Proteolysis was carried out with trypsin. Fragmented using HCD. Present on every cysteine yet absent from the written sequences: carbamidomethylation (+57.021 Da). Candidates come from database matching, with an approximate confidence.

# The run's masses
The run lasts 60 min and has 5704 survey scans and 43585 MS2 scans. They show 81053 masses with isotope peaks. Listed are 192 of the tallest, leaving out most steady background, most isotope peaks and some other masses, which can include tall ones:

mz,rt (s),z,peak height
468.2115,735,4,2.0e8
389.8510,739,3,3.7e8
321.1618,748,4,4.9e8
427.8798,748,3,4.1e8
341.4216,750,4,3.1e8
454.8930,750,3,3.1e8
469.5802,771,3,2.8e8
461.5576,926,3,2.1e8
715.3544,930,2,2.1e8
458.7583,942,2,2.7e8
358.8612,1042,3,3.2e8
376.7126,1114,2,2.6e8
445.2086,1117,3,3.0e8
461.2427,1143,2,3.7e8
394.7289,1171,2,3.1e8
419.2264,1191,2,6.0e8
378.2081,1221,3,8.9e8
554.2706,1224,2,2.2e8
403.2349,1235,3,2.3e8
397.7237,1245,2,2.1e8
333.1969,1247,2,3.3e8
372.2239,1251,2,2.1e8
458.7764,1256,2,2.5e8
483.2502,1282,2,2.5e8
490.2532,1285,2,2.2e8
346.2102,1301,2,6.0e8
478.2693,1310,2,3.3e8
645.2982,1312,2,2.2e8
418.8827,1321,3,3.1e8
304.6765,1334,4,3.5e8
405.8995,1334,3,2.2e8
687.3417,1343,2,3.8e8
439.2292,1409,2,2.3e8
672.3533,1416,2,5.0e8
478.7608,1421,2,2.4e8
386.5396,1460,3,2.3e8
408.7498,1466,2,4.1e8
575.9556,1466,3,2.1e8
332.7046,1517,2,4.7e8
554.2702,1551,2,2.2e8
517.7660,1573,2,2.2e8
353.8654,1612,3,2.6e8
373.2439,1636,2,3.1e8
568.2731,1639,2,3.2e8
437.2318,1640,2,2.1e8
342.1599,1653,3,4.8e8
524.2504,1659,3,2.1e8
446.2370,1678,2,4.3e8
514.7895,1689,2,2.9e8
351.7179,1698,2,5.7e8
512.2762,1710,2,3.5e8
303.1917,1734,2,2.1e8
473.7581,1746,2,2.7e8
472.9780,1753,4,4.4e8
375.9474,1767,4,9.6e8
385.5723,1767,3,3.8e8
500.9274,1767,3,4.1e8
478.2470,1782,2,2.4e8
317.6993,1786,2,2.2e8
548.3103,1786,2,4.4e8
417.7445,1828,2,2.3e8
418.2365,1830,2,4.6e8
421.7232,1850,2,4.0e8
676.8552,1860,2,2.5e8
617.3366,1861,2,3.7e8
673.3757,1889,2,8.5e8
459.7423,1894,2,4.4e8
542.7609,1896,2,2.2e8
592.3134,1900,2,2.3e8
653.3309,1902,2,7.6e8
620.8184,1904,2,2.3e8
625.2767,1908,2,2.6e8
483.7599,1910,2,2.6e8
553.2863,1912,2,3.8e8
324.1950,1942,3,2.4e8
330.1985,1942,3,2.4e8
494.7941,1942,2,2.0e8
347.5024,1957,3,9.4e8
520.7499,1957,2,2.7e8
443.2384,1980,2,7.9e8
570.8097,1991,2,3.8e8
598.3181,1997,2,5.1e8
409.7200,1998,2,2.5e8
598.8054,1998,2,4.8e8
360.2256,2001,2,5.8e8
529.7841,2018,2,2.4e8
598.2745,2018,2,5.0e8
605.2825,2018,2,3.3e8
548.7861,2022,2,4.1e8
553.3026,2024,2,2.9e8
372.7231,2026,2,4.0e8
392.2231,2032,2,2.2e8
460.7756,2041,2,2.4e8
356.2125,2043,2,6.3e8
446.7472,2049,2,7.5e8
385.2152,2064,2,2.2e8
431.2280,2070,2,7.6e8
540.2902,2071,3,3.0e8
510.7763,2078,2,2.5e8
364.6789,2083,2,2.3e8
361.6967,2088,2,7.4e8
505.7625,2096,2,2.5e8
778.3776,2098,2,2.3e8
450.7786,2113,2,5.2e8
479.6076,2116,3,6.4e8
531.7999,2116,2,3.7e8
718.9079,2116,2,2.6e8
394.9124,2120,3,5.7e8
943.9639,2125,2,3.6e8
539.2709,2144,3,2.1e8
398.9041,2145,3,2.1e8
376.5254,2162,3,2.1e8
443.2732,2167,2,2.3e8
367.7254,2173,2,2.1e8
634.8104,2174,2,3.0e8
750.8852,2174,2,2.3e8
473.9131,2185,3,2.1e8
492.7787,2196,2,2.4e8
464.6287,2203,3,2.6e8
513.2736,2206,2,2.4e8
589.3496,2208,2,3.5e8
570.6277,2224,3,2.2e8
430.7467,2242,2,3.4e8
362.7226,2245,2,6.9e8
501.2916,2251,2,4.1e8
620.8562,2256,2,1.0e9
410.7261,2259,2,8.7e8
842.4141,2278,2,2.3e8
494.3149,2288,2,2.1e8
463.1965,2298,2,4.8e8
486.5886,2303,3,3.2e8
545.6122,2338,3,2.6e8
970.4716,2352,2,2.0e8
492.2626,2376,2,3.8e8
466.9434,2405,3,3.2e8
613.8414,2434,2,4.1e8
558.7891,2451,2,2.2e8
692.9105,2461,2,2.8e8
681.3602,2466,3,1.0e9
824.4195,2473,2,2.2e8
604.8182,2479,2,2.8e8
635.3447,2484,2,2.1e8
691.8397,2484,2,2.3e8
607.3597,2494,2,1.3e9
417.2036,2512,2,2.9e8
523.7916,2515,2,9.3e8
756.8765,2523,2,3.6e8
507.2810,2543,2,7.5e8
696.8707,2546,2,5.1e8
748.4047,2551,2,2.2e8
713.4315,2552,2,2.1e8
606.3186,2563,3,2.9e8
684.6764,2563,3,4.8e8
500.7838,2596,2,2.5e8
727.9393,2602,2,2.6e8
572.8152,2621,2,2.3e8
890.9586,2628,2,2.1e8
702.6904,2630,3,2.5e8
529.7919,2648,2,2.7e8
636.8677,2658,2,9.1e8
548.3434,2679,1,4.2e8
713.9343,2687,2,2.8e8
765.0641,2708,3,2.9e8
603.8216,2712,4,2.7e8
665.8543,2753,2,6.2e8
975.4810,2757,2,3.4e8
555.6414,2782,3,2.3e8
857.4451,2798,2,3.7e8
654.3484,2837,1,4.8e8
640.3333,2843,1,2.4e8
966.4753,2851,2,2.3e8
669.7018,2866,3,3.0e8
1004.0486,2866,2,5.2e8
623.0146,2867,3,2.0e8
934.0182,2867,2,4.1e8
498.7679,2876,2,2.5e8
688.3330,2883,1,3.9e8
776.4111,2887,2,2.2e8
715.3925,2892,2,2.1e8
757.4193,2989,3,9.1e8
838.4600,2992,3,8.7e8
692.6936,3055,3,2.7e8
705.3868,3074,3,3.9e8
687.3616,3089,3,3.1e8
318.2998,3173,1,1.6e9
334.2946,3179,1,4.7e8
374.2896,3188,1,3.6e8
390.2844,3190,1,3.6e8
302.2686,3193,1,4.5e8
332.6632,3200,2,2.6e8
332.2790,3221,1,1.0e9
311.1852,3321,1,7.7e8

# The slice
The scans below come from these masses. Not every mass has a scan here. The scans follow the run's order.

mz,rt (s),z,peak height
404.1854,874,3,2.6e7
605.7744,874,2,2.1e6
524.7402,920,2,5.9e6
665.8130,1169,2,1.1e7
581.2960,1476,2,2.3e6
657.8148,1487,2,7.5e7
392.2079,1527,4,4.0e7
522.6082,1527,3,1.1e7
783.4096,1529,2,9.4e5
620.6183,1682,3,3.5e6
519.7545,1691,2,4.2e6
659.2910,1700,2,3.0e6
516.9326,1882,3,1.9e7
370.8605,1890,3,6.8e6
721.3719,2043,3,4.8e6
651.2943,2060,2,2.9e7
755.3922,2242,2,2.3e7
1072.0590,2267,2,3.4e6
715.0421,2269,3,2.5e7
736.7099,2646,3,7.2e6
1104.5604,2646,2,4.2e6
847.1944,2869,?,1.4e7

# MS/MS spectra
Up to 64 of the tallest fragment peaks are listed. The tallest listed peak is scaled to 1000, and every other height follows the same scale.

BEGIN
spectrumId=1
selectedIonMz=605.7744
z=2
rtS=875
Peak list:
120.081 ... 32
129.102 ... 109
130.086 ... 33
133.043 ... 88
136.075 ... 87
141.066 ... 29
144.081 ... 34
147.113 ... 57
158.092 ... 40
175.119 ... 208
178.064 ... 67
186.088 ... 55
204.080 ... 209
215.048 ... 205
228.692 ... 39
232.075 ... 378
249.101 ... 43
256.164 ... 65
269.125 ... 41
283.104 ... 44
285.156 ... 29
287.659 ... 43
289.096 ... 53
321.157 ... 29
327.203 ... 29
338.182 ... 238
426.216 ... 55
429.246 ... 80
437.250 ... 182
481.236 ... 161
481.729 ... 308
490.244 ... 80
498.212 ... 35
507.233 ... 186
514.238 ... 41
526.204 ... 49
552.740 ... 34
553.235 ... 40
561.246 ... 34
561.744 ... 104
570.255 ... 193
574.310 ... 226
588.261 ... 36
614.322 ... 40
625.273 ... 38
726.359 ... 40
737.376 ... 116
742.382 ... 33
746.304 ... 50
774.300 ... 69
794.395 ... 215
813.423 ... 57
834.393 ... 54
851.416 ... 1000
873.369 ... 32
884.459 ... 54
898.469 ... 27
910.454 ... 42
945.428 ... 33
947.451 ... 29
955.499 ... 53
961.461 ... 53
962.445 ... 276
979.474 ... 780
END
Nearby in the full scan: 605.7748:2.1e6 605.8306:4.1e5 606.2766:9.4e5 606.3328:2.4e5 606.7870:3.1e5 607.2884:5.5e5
Leading candidate: ACQGGYHVYR (0.99)
Annotation:
mz,ion
133.043,imm(C(cam))
136.075,imm(Y)
158.092,y1-NH3
175.119,y1
186.088,QG internal
204.080,a2
232.075,b2
289.096,CQ internal
321.157,y2-NH3
338.182,y2
426.216,y7++
437.250,y3
481.729,y8-NH3++
490.244,y8++
561.744,y9-NH3++
570.255,y9++
574.310,y4
737.376,y5
746.304,a7
774.300,b7
794.395,y6
834.393,y7-NH3
851.416,y7
873.369,b8
962.445,y8-NH3
979.474,y8

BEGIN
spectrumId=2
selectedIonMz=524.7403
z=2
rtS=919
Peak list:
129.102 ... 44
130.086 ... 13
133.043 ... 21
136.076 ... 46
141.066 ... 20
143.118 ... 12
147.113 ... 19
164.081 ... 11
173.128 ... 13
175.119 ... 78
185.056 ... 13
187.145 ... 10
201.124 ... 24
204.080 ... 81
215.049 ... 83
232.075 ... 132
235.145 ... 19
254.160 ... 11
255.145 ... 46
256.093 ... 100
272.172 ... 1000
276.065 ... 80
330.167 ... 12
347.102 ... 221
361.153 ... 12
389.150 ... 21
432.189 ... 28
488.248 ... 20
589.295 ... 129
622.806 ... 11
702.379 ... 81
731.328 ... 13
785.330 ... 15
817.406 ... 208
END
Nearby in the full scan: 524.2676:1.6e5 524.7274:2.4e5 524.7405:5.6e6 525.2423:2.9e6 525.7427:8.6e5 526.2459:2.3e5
Leading candidate: ACDITTDPR (0.99)
Annotation:
mz,ion
133.043,imm(C(cam))
175.119,y1
204.080,a2
232.075,b2
254.160,y2-H2O
255.145,y2-NH3
272.172,y2
276.065,CD internal
330.167,DIT internal
347.102,b3
389.150,CDI internal
488.248,y4
589.295,y5
702.379,y6
817.406,y7

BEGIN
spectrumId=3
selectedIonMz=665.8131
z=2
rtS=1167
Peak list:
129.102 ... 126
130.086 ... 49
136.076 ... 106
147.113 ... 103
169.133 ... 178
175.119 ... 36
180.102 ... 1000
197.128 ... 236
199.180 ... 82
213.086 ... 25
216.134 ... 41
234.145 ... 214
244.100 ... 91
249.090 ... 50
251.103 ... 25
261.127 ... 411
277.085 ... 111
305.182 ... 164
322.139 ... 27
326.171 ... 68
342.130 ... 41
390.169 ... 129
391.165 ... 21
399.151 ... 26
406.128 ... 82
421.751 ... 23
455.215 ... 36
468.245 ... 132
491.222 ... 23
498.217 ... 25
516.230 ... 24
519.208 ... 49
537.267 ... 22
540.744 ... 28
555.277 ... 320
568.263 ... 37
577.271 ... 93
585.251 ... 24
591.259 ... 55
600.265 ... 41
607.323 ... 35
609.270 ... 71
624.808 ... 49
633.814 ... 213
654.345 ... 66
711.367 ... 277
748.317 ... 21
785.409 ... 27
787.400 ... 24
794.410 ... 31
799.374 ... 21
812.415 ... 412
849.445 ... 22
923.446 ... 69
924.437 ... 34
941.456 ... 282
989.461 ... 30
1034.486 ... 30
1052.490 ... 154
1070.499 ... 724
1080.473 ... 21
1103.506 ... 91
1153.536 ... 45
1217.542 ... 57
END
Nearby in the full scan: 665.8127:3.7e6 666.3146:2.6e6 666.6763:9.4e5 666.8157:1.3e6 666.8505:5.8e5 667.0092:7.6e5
Leading candidate: LM(+15.99)EETGVSYASK (0.99)
Annotation:
mz,ion
129.102,y1-H2O
130.086,y1-NH3
136.076,imm(Y)
147.113,y1
197.128,b2-CH4SO
216.134,y2-H2O
234.145,y2
249.090,M(+15.99)E-CO internal
251.103,SY internal
261.127,b2
277.085,M(+15.99)E internal
305.182,y3
322.139,SYA internal
326.171,b3-CH4SO
390.169,b3
406.128,M(+15.99)EE internal
455.215,b4-CH4SO
468.245,y4
519.208,b4
537.267,y5-H2O
555.277,y5
577.271,y11-CH4SO++
600.265,y11-H2O++
609.270,y11++
633.814,p-CH4SO++
654.345,y6
711.367,y7
794.410,y8-H2O
812.415,y8
923.446,y9-H2O
924.437,y9-NH3
941.456,y9
1052.490,y10-H2O
1070.499,y10
1153.536,y11-CH4SO
1217.542,y11

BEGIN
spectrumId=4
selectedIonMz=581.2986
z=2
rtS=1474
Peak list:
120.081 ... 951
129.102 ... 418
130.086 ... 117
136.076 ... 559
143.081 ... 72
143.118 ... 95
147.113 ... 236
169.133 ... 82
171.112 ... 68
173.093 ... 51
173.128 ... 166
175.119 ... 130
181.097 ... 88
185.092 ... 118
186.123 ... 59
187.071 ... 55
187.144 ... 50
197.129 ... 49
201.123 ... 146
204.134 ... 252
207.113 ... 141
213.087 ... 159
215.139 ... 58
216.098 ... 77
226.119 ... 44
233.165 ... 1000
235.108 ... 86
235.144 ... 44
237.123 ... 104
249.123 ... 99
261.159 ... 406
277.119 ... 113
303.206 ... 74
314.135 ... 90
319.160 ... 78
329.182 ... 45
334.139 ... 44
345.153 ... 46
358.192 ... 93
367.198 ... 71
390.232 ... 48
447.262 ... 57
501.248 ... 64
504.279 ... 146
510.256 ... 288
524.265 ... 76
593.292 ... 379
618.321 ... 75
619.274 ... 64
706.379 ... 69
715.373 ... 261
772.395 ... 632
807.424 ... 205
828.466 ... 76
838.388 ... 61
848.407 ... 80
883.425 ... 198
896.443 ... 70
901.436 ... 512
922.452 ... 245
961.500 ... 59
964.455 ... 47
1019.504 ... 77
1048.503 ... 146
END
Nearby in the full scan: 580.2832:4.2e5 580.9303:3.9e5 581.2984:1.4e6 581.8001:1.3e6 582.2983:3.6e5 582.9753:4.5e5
Leading candidate: LFEGPNGGSVGK (0.99)
Annotation:
mz,ion
120.081,imm(F)
129.102,y1-H2O
130.086,y1-NH3
147.113,y1
186.123,y2-H2O
187.071,EG internal
204.134,y2
233.165,a2
249.123,FE-CO internal
261.159,b2
277.119,FE internal
303.206,y3
334.139,FEG internal
358.192,y8++
390.232,y4
447.262,y5
504.279,y6
618.321,y7
715.373,y8
772.395,y9
883.425,y10-H2O
901.436,y10
1048.503,y11

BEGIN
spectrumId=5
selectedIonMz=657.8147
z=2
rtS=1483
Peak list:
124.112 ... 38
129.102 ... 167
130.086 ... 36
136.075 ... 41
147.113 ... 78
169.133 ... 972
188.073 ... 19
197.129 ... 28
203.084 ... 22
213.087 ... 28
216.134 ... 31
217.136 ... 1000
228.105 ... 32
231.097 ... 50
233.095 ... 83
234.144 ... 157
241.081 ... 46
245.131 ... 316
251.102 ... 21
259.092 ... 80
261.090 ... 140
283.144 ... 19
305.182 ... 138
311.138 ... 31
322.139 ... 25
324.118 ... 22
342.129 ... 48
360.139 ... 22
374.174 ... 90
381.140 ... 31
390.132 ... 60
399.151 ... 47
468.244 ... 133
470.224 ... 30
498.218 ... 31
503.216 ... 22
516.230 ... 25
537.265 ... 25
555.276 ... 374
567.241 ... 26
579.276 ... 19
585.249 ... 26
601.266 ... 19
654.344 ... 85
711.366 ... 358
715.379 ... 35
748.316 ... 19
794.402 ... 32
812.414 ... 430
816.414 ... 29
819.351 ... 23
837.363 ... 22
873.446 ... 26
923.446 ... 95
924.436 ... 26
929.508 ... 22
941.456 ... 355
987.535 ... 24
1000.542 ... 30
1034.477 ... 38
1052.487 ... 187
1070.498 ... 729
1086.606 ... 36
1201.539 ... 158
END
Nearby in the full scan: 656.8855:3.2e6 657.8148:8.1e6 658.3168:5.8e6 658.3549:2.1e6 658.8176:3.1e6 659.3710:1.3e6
Compared with scan 3, the neutral mass is about 16.00 Da lighter. The peaks in common include scan 3's y3, y4, y5, y6, y7, y8, y9 and y10. Moved by the same mass: that scan's b2 to 245.131, b3 to 374.174, b4 to 503.216, y11 to 1201.539.
Leading candidate: LMEETGVSYASK (0.99)
Annotation:
mz,ion
129.102,y1-H2O
130.086,y1-NH3
136.075,imm(Y)
147.113,y1
213.087,ET-H2O internal
216.134,y2-H2O
217.136,a2
231.097,ET internal
233.095,ME-CO internal
234.144,y2
241.081,EE-H2O internal
245.131,b2
251.102,SY internal
259.092,EE internal
261.090,ME internal
305.182,y3
322.139,SYA internal
342.129,EET-H2O internal
360.139,EET internal
374.174,b3
390.132,MEE internal
468.244,y4
503.216,b4
537.265,y5-H2O
555.276,y5
654.344,y6
711.366,y7
794.402,y8-H2O
812.414,y8
923.446,y9-H2O
924.436,y9-NH3
941.456,y9
1052.487,y10-H2O
1070.498,y10
1201.539,y11

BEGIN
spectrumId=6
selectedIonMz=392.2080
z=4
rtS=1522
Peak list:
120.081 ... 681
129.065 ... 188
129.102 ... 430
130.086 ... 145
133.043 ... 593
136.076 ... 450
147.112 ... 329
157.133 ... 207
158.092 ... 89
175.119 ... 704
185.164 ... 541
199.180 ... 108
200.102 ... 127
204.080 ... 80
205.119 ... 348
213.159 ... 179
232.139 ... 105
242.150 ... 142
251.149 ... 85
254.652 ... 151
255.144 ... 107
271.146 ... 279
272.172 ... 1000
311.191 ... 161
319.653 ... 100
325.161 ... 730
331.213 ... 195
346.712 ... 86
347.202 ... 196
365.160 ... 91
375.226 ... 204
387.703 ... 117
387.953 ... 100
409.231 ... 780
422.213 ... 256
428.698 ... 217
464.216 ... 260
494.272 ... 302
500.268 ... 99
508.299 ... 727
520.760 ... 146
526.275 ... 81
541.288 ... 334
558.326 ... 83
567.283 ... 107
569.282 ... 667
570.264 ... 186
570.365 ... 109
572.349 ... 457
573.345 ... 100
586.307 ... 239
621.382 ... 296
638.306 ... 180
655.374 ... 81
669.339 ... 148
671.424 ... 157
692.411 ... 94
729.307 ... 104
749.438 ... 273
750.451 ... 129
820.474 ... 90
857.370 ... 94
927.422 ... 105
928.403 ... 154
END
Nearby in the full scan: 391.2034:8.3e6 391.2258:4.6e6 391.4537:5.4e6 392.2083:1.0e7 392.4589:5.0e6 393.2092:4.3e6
Leading candidate: QGRPFCAGALVHPR (0.99)
Annotation:
mz,ion
120.081,imm(F)
129.065,AG internal
133.043,imm(C(cam))
158.092,a2
175.119,y1
185.164,LV-CO internal
200.102,AGA internal
205.119,y3++
213.159,LV internal
242.150,GAL internal
254.652,y4++
255.144,y2-NH3
272.172,y2
311.191,y5++
325.161,b3-NH3
346.712,y6++
365.160,b6-NH3++
375.226,y7++
387.703,p-H2O++++
387.953,p-NH3++++
409.231,y3
422.213,b4-NH3
428.698,b8-H2O++
464.216,b9-H2O++
508.299,y4
520.760,b10-H2O++
569.282,b5-NH3
586.307,b5
621.382,y5
692.411,y6
729.307,b6-NH3
749.438,y7
820.474,y8
857.370,b8-NH3
927.422,b9-H2O
928.403,b9-NH3

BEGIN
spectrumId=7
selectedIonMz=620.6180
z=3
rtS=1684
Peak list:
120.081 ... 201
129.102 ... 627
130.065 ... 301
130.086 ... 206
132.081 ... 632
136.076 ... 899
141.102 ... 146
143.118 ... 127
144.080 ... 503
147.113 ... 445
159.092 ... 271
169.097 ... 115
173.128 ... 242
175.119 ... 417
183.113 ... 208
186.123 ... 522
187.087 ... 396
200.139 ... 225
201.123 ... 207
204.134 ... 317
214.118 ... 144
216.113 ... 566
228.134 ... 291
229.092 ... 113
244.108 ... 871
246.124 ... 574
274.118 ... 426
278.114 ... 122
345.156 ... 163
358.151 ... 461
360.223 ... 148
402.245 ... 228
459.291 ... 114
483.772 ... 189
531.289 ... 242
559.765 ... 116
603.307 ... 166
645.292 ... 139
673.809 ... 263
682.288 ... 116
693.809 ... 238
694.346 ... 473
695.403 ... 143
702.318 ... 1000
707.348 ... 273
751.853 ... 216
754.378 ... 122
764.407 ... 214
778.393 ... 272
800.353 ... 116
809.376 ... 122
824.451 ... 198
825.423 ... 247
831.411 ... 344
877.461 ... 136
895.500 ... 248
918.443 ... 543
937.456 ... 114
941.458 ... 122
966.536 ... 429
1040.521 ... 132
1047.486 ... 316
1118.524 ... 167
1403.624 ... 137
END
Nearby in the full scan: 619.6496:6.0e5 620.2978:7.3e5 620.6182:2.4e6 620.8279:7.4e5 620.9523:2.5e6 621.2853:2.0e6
Leading candidate: GWNVGGGNAESHYEAGVR (0.99)
Annotation:
mz,ion
136.076,imm(Y)
159.092,imm(W)
175.119,y1
186.123,NV-CO internal
214.118,NV internal
216.113,a2
228.134,AGV internal
229.092,GGN internal
244.108,b2
358.151,b3
402.245,y4
531.289,y5
559.765,y10++
645.292,y12++
673.809,y13++
693.809,y14-NH3++
694.346,y6
702.318,y14++
751.853,y15++
800.353,y16-NH3++
831.411,y7
918.443,y8
1047.486,y9
1118.524,y10
1403.624,y14

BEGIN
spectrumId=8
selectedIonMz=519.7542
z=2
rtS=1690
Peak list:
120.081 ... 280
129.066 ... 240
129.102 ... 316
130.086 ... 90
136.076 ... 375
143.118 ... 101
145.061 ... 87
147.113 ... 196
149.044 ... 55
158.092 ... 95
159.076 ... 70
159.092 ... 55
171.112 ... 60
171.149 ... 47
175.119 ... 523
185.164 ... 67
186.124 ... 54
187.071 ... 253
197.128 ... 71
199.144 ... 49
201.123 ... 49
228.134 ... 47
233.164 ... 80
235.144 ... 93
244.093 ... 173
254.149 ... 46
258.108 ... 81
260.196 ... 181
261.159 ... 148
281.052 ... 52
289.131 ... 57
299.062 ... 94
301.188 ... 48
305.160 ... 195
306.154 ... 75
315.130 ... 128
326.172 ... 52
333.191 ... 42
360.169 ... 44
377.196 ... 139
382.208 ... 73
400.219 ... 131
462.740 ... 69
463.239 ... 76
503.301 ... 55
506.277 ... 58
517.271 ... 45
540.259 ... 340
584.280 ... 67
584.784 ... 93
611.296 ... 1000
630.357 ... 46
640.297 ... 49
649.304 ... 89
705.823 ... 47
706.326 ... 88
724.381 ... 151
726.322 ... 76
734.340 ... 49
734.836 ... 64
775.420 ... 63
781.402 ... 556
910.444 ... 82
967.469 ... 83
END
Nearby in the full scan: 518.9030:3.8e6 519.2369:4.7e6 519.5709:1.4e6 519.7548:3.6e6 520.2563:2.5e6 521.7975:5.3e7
Leading candidate: AGEGIAYAMR (0.99)
Annotation:
mz,ion
129.066,b2
136.076,imm(Y)
143.118,GI-CO internal
158.092,y1-NH3
159.076,GE-CO internal
171.112,GI internal
175.119,y1
187.071,GE internal
244.093,GEG internal
258.108,b3
289.131,y2-NH3
315.130,b4
360.169,y3-NH3
377.196,y3
540.259,y4
611.296,y5
724.381,y6
781.402,y7
910.444,y8
967.469,y9

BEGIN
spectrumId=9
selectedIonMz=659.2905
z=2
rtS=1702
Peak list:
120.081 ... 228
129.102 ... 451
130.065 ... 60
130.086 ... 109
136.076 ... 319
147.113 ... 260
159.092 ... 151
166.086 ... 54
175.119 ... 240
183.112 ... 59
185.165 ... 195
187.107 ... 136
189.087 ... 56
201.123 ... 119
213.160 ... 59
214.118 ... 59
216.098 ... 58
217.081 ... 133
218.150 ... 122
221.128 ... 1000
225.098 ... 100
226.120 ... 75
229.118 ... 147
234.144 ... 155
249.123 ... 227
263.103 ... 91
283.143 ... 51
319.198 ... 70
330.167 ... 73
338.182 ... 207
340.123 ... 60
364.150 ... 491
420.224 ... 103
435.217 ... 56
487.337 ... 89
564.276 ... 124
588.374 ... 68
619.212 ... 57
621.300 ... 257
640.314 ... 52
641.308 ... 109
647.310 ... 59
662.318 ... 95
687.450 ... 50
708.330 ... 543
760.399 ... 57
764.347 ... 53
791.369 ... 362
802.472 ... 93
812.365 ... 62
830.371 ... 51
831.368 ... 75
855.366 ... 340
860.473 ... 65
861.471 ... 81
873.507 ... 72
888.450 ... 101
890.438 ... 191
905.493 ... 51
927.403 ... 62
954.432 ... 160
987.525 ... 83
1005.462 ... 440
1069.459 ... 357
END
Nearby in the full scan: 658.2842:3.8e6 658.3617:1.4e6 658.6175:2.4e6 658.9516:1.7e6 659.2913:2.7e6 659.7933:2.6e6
Leading candidate: TFDVM(+15.99)SGPEYR (0.99)
Annotation:
mz,ion
120.081,imm(F)
136.076,imm(Y)
175.119,y1
221.128,a2
249.123,b2
263.103,FD internal
338.182,y2
364.150,b3
564.276,y4
621.300,y5
708.330,y6
791.369,y7-CH4SO
855.366,y7
890.438,y8-CH4SO
954.432,y8
1005.462,y9-CH4SO
1069.459,y9

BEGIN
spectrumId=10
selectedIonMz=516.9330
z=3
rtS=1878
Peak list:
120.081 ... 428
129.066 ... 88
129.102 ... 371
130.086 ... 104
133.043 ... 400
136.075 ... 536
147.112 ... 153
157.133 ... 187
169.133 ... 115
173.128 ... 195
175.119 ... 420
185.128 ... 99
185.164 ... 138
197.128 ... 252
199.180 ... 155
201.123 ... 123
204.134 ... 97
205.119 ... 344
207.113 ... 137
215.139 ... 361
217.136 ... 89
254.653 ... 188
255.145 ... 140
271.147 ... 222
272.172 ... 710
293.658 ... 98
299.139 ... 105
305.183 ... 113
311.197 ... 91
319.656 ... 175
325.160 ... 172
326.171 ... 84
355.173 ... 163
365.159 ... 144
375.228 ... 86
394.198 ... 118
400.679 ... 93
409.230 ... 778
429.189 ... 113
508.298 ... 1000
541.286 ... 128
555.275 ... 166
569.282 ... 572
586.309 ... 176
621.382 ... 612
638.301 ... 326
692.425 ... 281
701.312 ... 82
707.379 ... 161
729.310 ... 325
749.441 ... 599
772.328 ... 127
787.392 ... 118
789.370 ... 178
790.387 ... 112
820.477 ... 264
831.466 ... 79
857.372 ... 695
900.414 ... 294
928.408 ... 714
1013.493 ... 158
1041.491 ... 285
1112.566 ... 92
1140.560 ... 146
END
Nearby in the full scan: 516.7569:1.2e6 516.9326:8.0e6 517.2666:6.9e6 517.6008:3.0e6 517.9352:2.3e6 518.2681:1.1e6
Compared with scan 6, this peptide measures about 17.03 Da lighter. The peaks in common include that scan's y4, y4++, y5, y5++, y6, y7, y7++ and y8. Shifted by that mass: scan 6's b5 to 569.282.
Leading candidate: (-17.03)-QGRPFCAGALVHPR (0.99)
Annotation:
mz,ion
120.081,imm(F)
129.066,AG internal
133.043,imm(C(cam))
157.133,AL-CO internal
175.119,y1
185.128,AL internal
205.119,y3++
254.653,y4++
255.145,y2-NH3
272.172,y2
311.197,y5++
325.160,b3
365.159,b6++
375.228,y7++
400.679,b7++
409.230,y3
429.189,b8++
508.298,y4
541.286,a5
569.282,b5
621.382,y5
692.425,y6
729.310,b6
749.441,y7
820.477,y8
857.372,b8
900.414,a9
928.408,b9
1013.493,a10
1041.491,b10
1112.566,a11
1140.560,b11

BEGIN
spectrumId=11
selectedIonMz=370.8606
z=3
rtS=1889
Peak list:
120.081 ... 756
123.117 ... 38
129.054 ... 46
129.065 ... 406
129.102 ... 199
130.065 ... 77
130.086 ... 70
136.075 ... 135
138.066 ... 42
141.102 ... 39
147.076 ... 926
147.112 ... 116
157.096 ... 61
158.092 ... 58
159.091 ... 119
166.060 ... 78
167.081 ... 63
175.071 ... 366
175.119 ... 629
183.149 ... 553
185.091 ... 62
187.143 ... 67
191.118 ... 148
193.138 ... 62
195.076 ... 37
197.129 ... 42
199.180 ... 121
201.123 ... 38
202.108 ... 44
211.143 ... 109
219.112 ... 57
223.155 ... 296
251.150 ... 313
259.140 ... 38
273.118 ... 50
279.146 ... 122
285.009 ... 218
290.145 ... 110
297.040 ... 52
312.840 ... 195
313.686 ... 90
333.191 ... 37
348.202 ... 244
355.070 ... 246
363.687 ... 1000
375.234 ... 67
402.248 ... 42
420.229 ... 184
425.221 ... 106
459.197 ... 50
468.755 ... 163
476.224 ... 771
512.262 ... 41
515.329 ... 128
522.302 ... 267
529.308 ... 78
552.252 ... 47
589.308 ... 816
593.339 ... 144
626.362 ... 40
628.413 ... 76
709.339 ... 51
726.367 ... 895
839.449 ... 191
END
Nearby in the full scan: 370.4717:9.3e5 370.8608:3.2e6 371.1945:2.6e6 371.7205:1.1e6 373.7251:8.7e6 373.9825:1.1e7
Leading candidate: SSPIHIWDR (0.99)
Annotation:
mz,ion
147.076,a2
157.096,SP-CO internal
158.092,y1-NH3
159.091,imm(W)
167.081,SP-H2O internal
175.071,b2
175.119,y1
183.149,PI-CO internal
185.091,SP internal
211.143,PI internal
223.155,IH-CO internal
251.150,IH internal
273.118,y2-NH3
290.145,y2
312.840,y7+++
348.202,PIH internal
363.687,y5++
420.229,y6++
459.197,y3-NH3
468.755,y7++
476.224,y3
552.252,HIWD internal
589.308,y4
709.339,y5-NH3
726.367,y5
839.449,y6

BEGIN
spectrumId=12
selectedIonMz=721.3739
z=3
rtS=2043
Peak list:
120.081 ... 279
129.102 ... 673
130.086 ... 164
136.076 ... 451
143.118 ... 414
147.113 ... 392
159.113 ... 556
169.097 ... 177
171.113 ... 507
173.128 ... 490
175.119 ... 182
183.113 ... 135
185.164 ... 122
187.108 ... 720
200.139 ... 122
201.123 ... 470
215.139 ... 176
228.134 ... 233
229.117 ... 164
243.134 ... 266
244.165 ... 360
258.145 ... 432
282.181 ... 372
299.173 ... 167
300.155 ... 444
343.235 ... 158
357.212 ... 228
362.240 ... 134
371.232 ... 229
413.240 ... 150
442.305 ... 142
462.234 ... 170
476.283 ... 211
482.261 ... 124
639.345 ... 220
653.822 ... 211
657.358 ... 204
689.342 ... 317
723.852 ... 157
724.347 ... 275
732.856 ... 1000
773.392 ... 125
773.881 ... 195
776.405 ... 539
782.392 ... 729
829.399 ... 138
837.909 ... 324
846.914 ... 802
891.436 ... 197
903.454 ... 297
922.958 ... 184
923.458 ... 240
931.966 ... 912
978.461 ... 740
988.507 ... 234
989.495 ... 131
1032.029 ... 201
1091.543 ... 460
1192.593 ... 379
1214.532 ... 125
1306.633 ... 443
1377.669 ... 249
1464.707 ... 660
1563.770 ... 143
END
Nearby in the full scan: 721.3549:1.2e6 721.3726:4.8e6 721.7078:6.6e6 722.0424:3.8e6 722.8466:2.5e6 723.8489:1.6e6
Leading candidate: VSLGLEVSANTLSDHYNSKK (0.99)
Annotation:
mz,ion
129.102,y1-H2O
130.086,y1-NH3
136.076,imm(Y)
143.118,LG-CO internal
147.113,y1
159.113,a2
169.097,b2-H2O
171.113,LG internal
173.128,SL-CO internal
183.113,SL-H2O internal
187.108,b2
201.123,SL internal
215.139,TL internal
229.117,EV internal
243.134,LE internal
258.145,SLG internal
282.181,b3-H2O
300.155,GLE internal
357.212,b4
362.240,y3
413.240,LGLE internal
476.283,y4
639.345,y5
653.822,y11++
689.342,y12++
723.852,y13-H2O++
724.347,y13-NH3++
732.856,y13++
773.392,y14-H2O++
773.881,y14-NH3++
776.405,y6
782.392,y14++
837.909,y15-H2O++
846.914,y15++
891.436,y7
903.454,y16++
922.958,y17-H2O++
923.458,y17-NH3++
931.966,y17++
978.461,y8
988.507,y18++
1032.029,y19++
1091.543,y9
1192.593,y10
1306.633,y11
1377.669,y12
1464.707,y13
1563.770,y14

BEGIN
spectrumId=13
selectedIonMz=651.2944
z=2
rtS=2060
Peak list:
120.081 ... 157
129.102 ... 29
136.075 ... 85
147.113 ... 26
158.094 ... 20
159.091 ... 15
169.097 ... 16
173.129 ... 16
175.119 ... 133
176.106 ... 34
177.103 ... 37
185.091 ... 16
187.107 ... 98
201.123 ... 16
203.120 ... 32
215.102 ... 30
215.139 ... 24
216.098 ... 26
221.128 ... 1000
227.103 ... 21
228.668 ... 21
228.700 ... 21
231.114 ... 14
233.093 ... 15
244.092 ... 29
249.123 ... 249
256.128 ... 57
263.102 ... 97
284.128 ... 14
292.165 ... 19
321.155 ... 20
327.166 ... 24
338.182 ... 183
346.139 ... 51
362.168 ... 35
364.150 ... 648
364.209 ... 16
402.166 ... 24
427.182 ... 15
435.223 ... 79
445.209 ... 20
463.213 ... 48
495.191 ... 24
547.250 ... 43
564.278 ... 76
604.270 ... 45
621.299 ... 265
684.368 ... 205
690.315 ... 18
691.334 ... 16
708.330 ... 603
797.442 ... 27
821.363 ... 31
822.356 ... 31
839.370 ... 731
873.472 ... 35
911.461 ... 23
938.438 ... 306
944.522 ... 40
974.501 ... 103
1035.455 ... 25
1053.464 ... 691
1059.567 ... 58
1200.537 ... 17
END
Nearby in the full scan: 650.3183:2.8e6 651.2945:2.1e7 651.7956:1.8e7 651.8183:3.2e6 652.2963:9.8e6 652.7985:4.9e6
Relative to scan 9, the neutral mass is about 15.99 Da lighter. Recurring here: scan 9's b2, b3, y1, y2, y4, y5 and y6. Shifted by that mass: that scan's y7 to 839.370, y8 to 938.438, y9 to 1053.464.
Leading candidate: TFDVMSGPEYR (0.99)
Annotation:
mz,ion
120.081,imm(F)
136.075,imm(Y)
158.094,y1-NH3
175.119,y1
187.107,DV-CO internal
215.102,DV internal
221.128,a2
227.103,PE internal
231.114,b2-H2O
249.123,b2
263.102,FD internal
321.155,y2-NH3
338.182,y2
346.139,b3-H2O
362.168,FDV internal
364.150,b3
435.223,a4
445.209,b4-H2O
463.213,b4
547.250,y4-NH3
564.278,y4
604.270,y5-NH3
621.299,y5
690.315,y6-H2O
708.330,y6
821.363,y7-H2O
839.370,y7
938.438,y8
1035.455,y9-H2O
1053.464,y9
1200.537,y10

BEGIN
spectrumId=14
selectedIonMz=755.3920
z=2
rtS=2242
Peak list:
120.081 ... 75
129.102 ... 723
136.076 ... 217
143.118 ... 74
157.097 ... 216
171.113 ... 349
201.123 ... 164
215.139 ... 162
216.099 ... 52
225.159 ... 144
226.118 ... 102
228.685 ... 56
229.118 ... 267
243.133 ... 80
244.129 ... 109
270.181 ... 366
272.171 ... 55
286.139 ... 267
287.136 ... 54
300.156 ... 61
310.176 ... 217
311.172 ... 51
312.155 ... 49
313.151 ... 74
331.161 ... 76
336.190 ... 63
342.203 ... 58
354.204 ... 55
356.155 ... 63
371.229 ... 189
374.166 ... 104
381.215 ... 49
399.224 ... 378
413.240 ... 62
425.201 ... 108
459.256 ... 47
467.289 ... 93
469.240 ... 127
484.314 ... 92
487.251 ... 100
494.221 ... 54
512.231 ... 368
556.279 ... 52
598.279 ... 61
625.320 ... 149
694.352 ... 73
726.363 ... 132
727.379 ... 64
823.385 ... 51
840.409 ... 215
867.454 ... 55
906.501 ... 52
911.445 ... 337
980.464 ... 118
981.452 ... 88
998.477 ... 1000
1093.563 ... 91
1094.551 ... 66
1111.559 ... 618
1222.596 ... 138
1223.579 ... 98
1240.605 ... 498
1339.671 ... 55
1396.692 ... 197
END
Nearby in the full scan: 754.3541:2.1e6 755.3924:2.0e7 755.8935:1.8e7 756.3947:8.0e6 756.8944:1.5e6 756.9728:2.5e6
Leading candidate: LGVELSANTLSDKY (0.99)
Annotation:
mz,ion
129.102,GV-CO internal
136.076,imm(Y)
143.118,a2
157.097,GV internal
171.113,b2
201.123,LS internal
215.139,TL internal
216.099,NT internal
229.118,VE internal
243.133,EL internal
244.129,DK internal
270.181,b3
286.139,GVE internal
287.136,ANT internal
310.176,y2
313.151,SDK-H2O internal
331.161,SDK internal
342.203,VEL internal
371.229,a4
374.166,SANT internal
381.215,b4-H2O
399.224,b4
425.201,y3
494.221,y4-H2O
512.231,y4
556.279,y10++
625.320,y5
726.363,y6
823.385,y7-NH3
840.409,y7
867.454,b9-H2O
911.445,y8
980.464,y9-H2O
981.452,y9-NH3
998.477,y9
1111.559,y10
1222.596,y11-H2O
1223.579,y11-NH3
1240.605,y11
1339.671,y12
1396.692,y13

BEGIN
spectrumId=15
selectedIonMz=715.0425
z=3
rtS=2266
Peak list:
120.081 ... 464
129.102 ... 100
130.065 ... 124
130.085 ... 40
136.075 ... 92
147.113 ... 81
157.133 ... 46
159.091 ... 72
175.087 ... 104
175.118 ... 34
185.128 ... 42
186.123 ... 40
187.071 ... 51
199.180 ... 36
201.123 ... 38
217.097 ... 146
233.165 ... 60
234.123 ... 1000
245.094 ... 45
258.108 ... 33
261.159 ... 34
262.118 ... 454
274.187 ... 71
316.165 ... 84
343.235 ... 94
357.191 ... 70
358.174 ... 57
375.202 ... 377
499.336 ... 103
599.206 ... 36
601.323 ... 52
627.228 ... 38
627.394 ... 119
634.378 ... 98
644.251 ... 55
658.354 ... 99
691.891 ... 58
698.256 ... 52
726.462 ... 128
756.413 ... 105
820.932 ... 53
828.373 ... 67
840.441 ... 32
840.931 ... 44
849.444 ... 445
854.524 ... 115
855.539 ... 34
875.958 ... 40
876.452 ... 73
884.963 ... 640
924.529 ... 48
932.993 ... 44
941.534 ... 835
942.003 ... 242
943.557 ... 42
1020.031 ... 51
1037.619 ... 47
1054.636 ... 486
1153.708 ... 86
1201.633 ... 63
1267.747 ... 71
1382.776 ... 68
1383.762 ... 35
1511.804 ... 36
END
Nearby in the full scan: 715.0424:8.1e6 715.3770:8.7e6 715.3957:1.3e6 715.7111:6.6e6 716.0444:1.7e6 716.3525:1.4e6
Leading candidate: NFLAGEEDNVISQVQRPVK (0.99)
Annotation:
mz,ion
120.081,imm(F)
129.102,y1-H2O
130.085,y1-NH3
147.113,y1
157.133,LA-CO internal
185.128,LA internal
187.071,GE internal
201.123,IS internal
233.165,FL-CO internal
234.123,a2
245.094,b2-NH3
258.108,AGE internal
261.159,FL internal
262.118,b2
343.235,y3
357.191,b3-H2O
358.174,b3-NH3
375.202,b3
499.336,y4
627.394,y5
634.378,y11++
691.891,y12++
726.462,y6
756.413,y13++
820.932,y14++
840.441,y15-H2O++
840.931,y15-NH3++
849.444,y15++
854.524,y7
875.958,y16-H2O++
876.452,y16-NH3++
884.963,y16++
924.529,y8-NH3
932.993,y17-NH3++
1037.619,y9-NH3
1054.636,y9
1153.708,y10
1267.747,y11
1382.776,y12
1511.804,y13

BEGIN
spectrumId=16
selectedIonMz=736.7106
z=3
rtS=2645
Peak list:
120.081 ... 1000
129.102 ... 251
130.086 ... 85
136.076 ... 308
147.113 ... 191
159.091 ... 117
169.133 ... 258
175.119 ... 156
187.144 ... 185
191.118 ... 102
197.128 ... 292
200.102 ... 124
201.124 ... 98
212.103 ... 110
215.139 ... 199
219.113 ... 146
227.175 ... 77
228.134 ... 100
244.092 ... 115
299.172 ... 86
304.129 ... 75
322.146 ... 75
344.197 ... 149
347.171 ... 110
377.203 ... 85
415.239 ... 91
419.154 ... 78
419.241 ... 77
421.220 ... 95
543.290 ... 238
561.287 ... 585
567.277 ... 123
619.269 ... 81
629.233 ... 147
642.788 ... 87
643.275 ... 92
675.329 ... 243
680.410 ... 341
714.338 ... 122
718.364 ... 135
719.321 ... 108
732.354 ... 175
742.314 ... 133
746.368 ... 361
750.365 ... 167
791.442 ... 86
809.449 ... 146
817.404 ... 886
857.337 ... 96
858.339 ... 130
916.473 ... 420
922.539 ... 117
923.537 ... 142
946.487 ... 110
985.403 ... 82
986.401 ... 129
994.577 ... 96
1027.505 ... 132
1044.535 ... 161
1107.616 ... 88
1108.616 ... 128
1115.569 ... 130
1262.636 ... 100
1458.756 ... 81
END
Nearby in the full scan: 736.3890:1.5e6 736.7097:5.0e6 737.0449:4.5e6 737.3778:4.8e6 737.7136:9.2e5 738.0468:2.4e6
Leading candidate: ITDSFSVPVFAQVAANPSTEK (0.99)
Annotation:
mz,ion
120.081,imm(F)
129.102,y1-H2O
130.086,y1-NH3
147.113,y1
187.144,a2
191.118,FA-CO internal
197.128,b2-H2O
200.102,AQ internal
212.103,NP internal
215.139,b2
219.113,FA internal
228.134,QV internal
299.172,AQV internal
344.197,PVF internal
347.171,FAQ internal
377.203,y3
543.290,PVFAQ internal
561.287,y5
675.329,y6
732.354,b7-H2O
746.368,y7
750.365,b7
817.404,y8
916.473,y9
946.487,b9
1027.505,y10-NH3
1044.535,y10
1115.569,y11
1262.636,y12
1458.756,y14

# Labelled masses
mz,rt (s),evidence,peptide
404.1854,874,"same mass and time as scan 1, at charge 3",ACQGGYHVYR
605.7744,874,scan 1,ACQGGYHVYR
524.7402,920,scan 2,ACDITTDPR
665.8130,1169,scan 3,LM(+15.99)EETGVSYASK
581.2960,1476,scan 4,LFEGPNGGSVGK
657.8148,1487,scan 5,LMEETGVSYASK
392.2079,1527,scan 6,QGRPFCAGALVHPR
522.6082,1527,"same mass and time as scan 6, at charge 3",QGRPFCAGALVHPR
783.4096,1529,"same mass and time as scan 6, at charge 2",QGRPFCAGALVHPR
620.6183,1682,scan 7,GWNVGGGNAESHYEAGVR
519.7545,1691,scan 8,AGEGIAYAMR
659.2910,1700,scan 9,TFDVM(+15.99)SGPEYR
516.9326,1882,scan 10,(-17.03)-QGRPFCAGALVHPR
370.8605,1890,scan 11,SSPIHIWDR
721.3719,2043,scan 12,VSLGLEVSANTLSDHYNSKK
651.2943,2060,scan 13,TFDVMSGPEYR
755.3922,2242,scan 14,LGVELSANTLSDKY
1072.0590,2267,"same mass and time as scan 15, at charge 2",NFLAGEEDNVISQVQRPVK
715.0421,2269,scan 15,NFLAGEEDNVISQVQRPVK
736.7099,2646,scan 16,ITDSFSVPVFAQVAANPSTEK
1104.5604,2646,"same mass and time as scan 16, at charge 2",ITDSFSVPVFAQVAANPSTEK
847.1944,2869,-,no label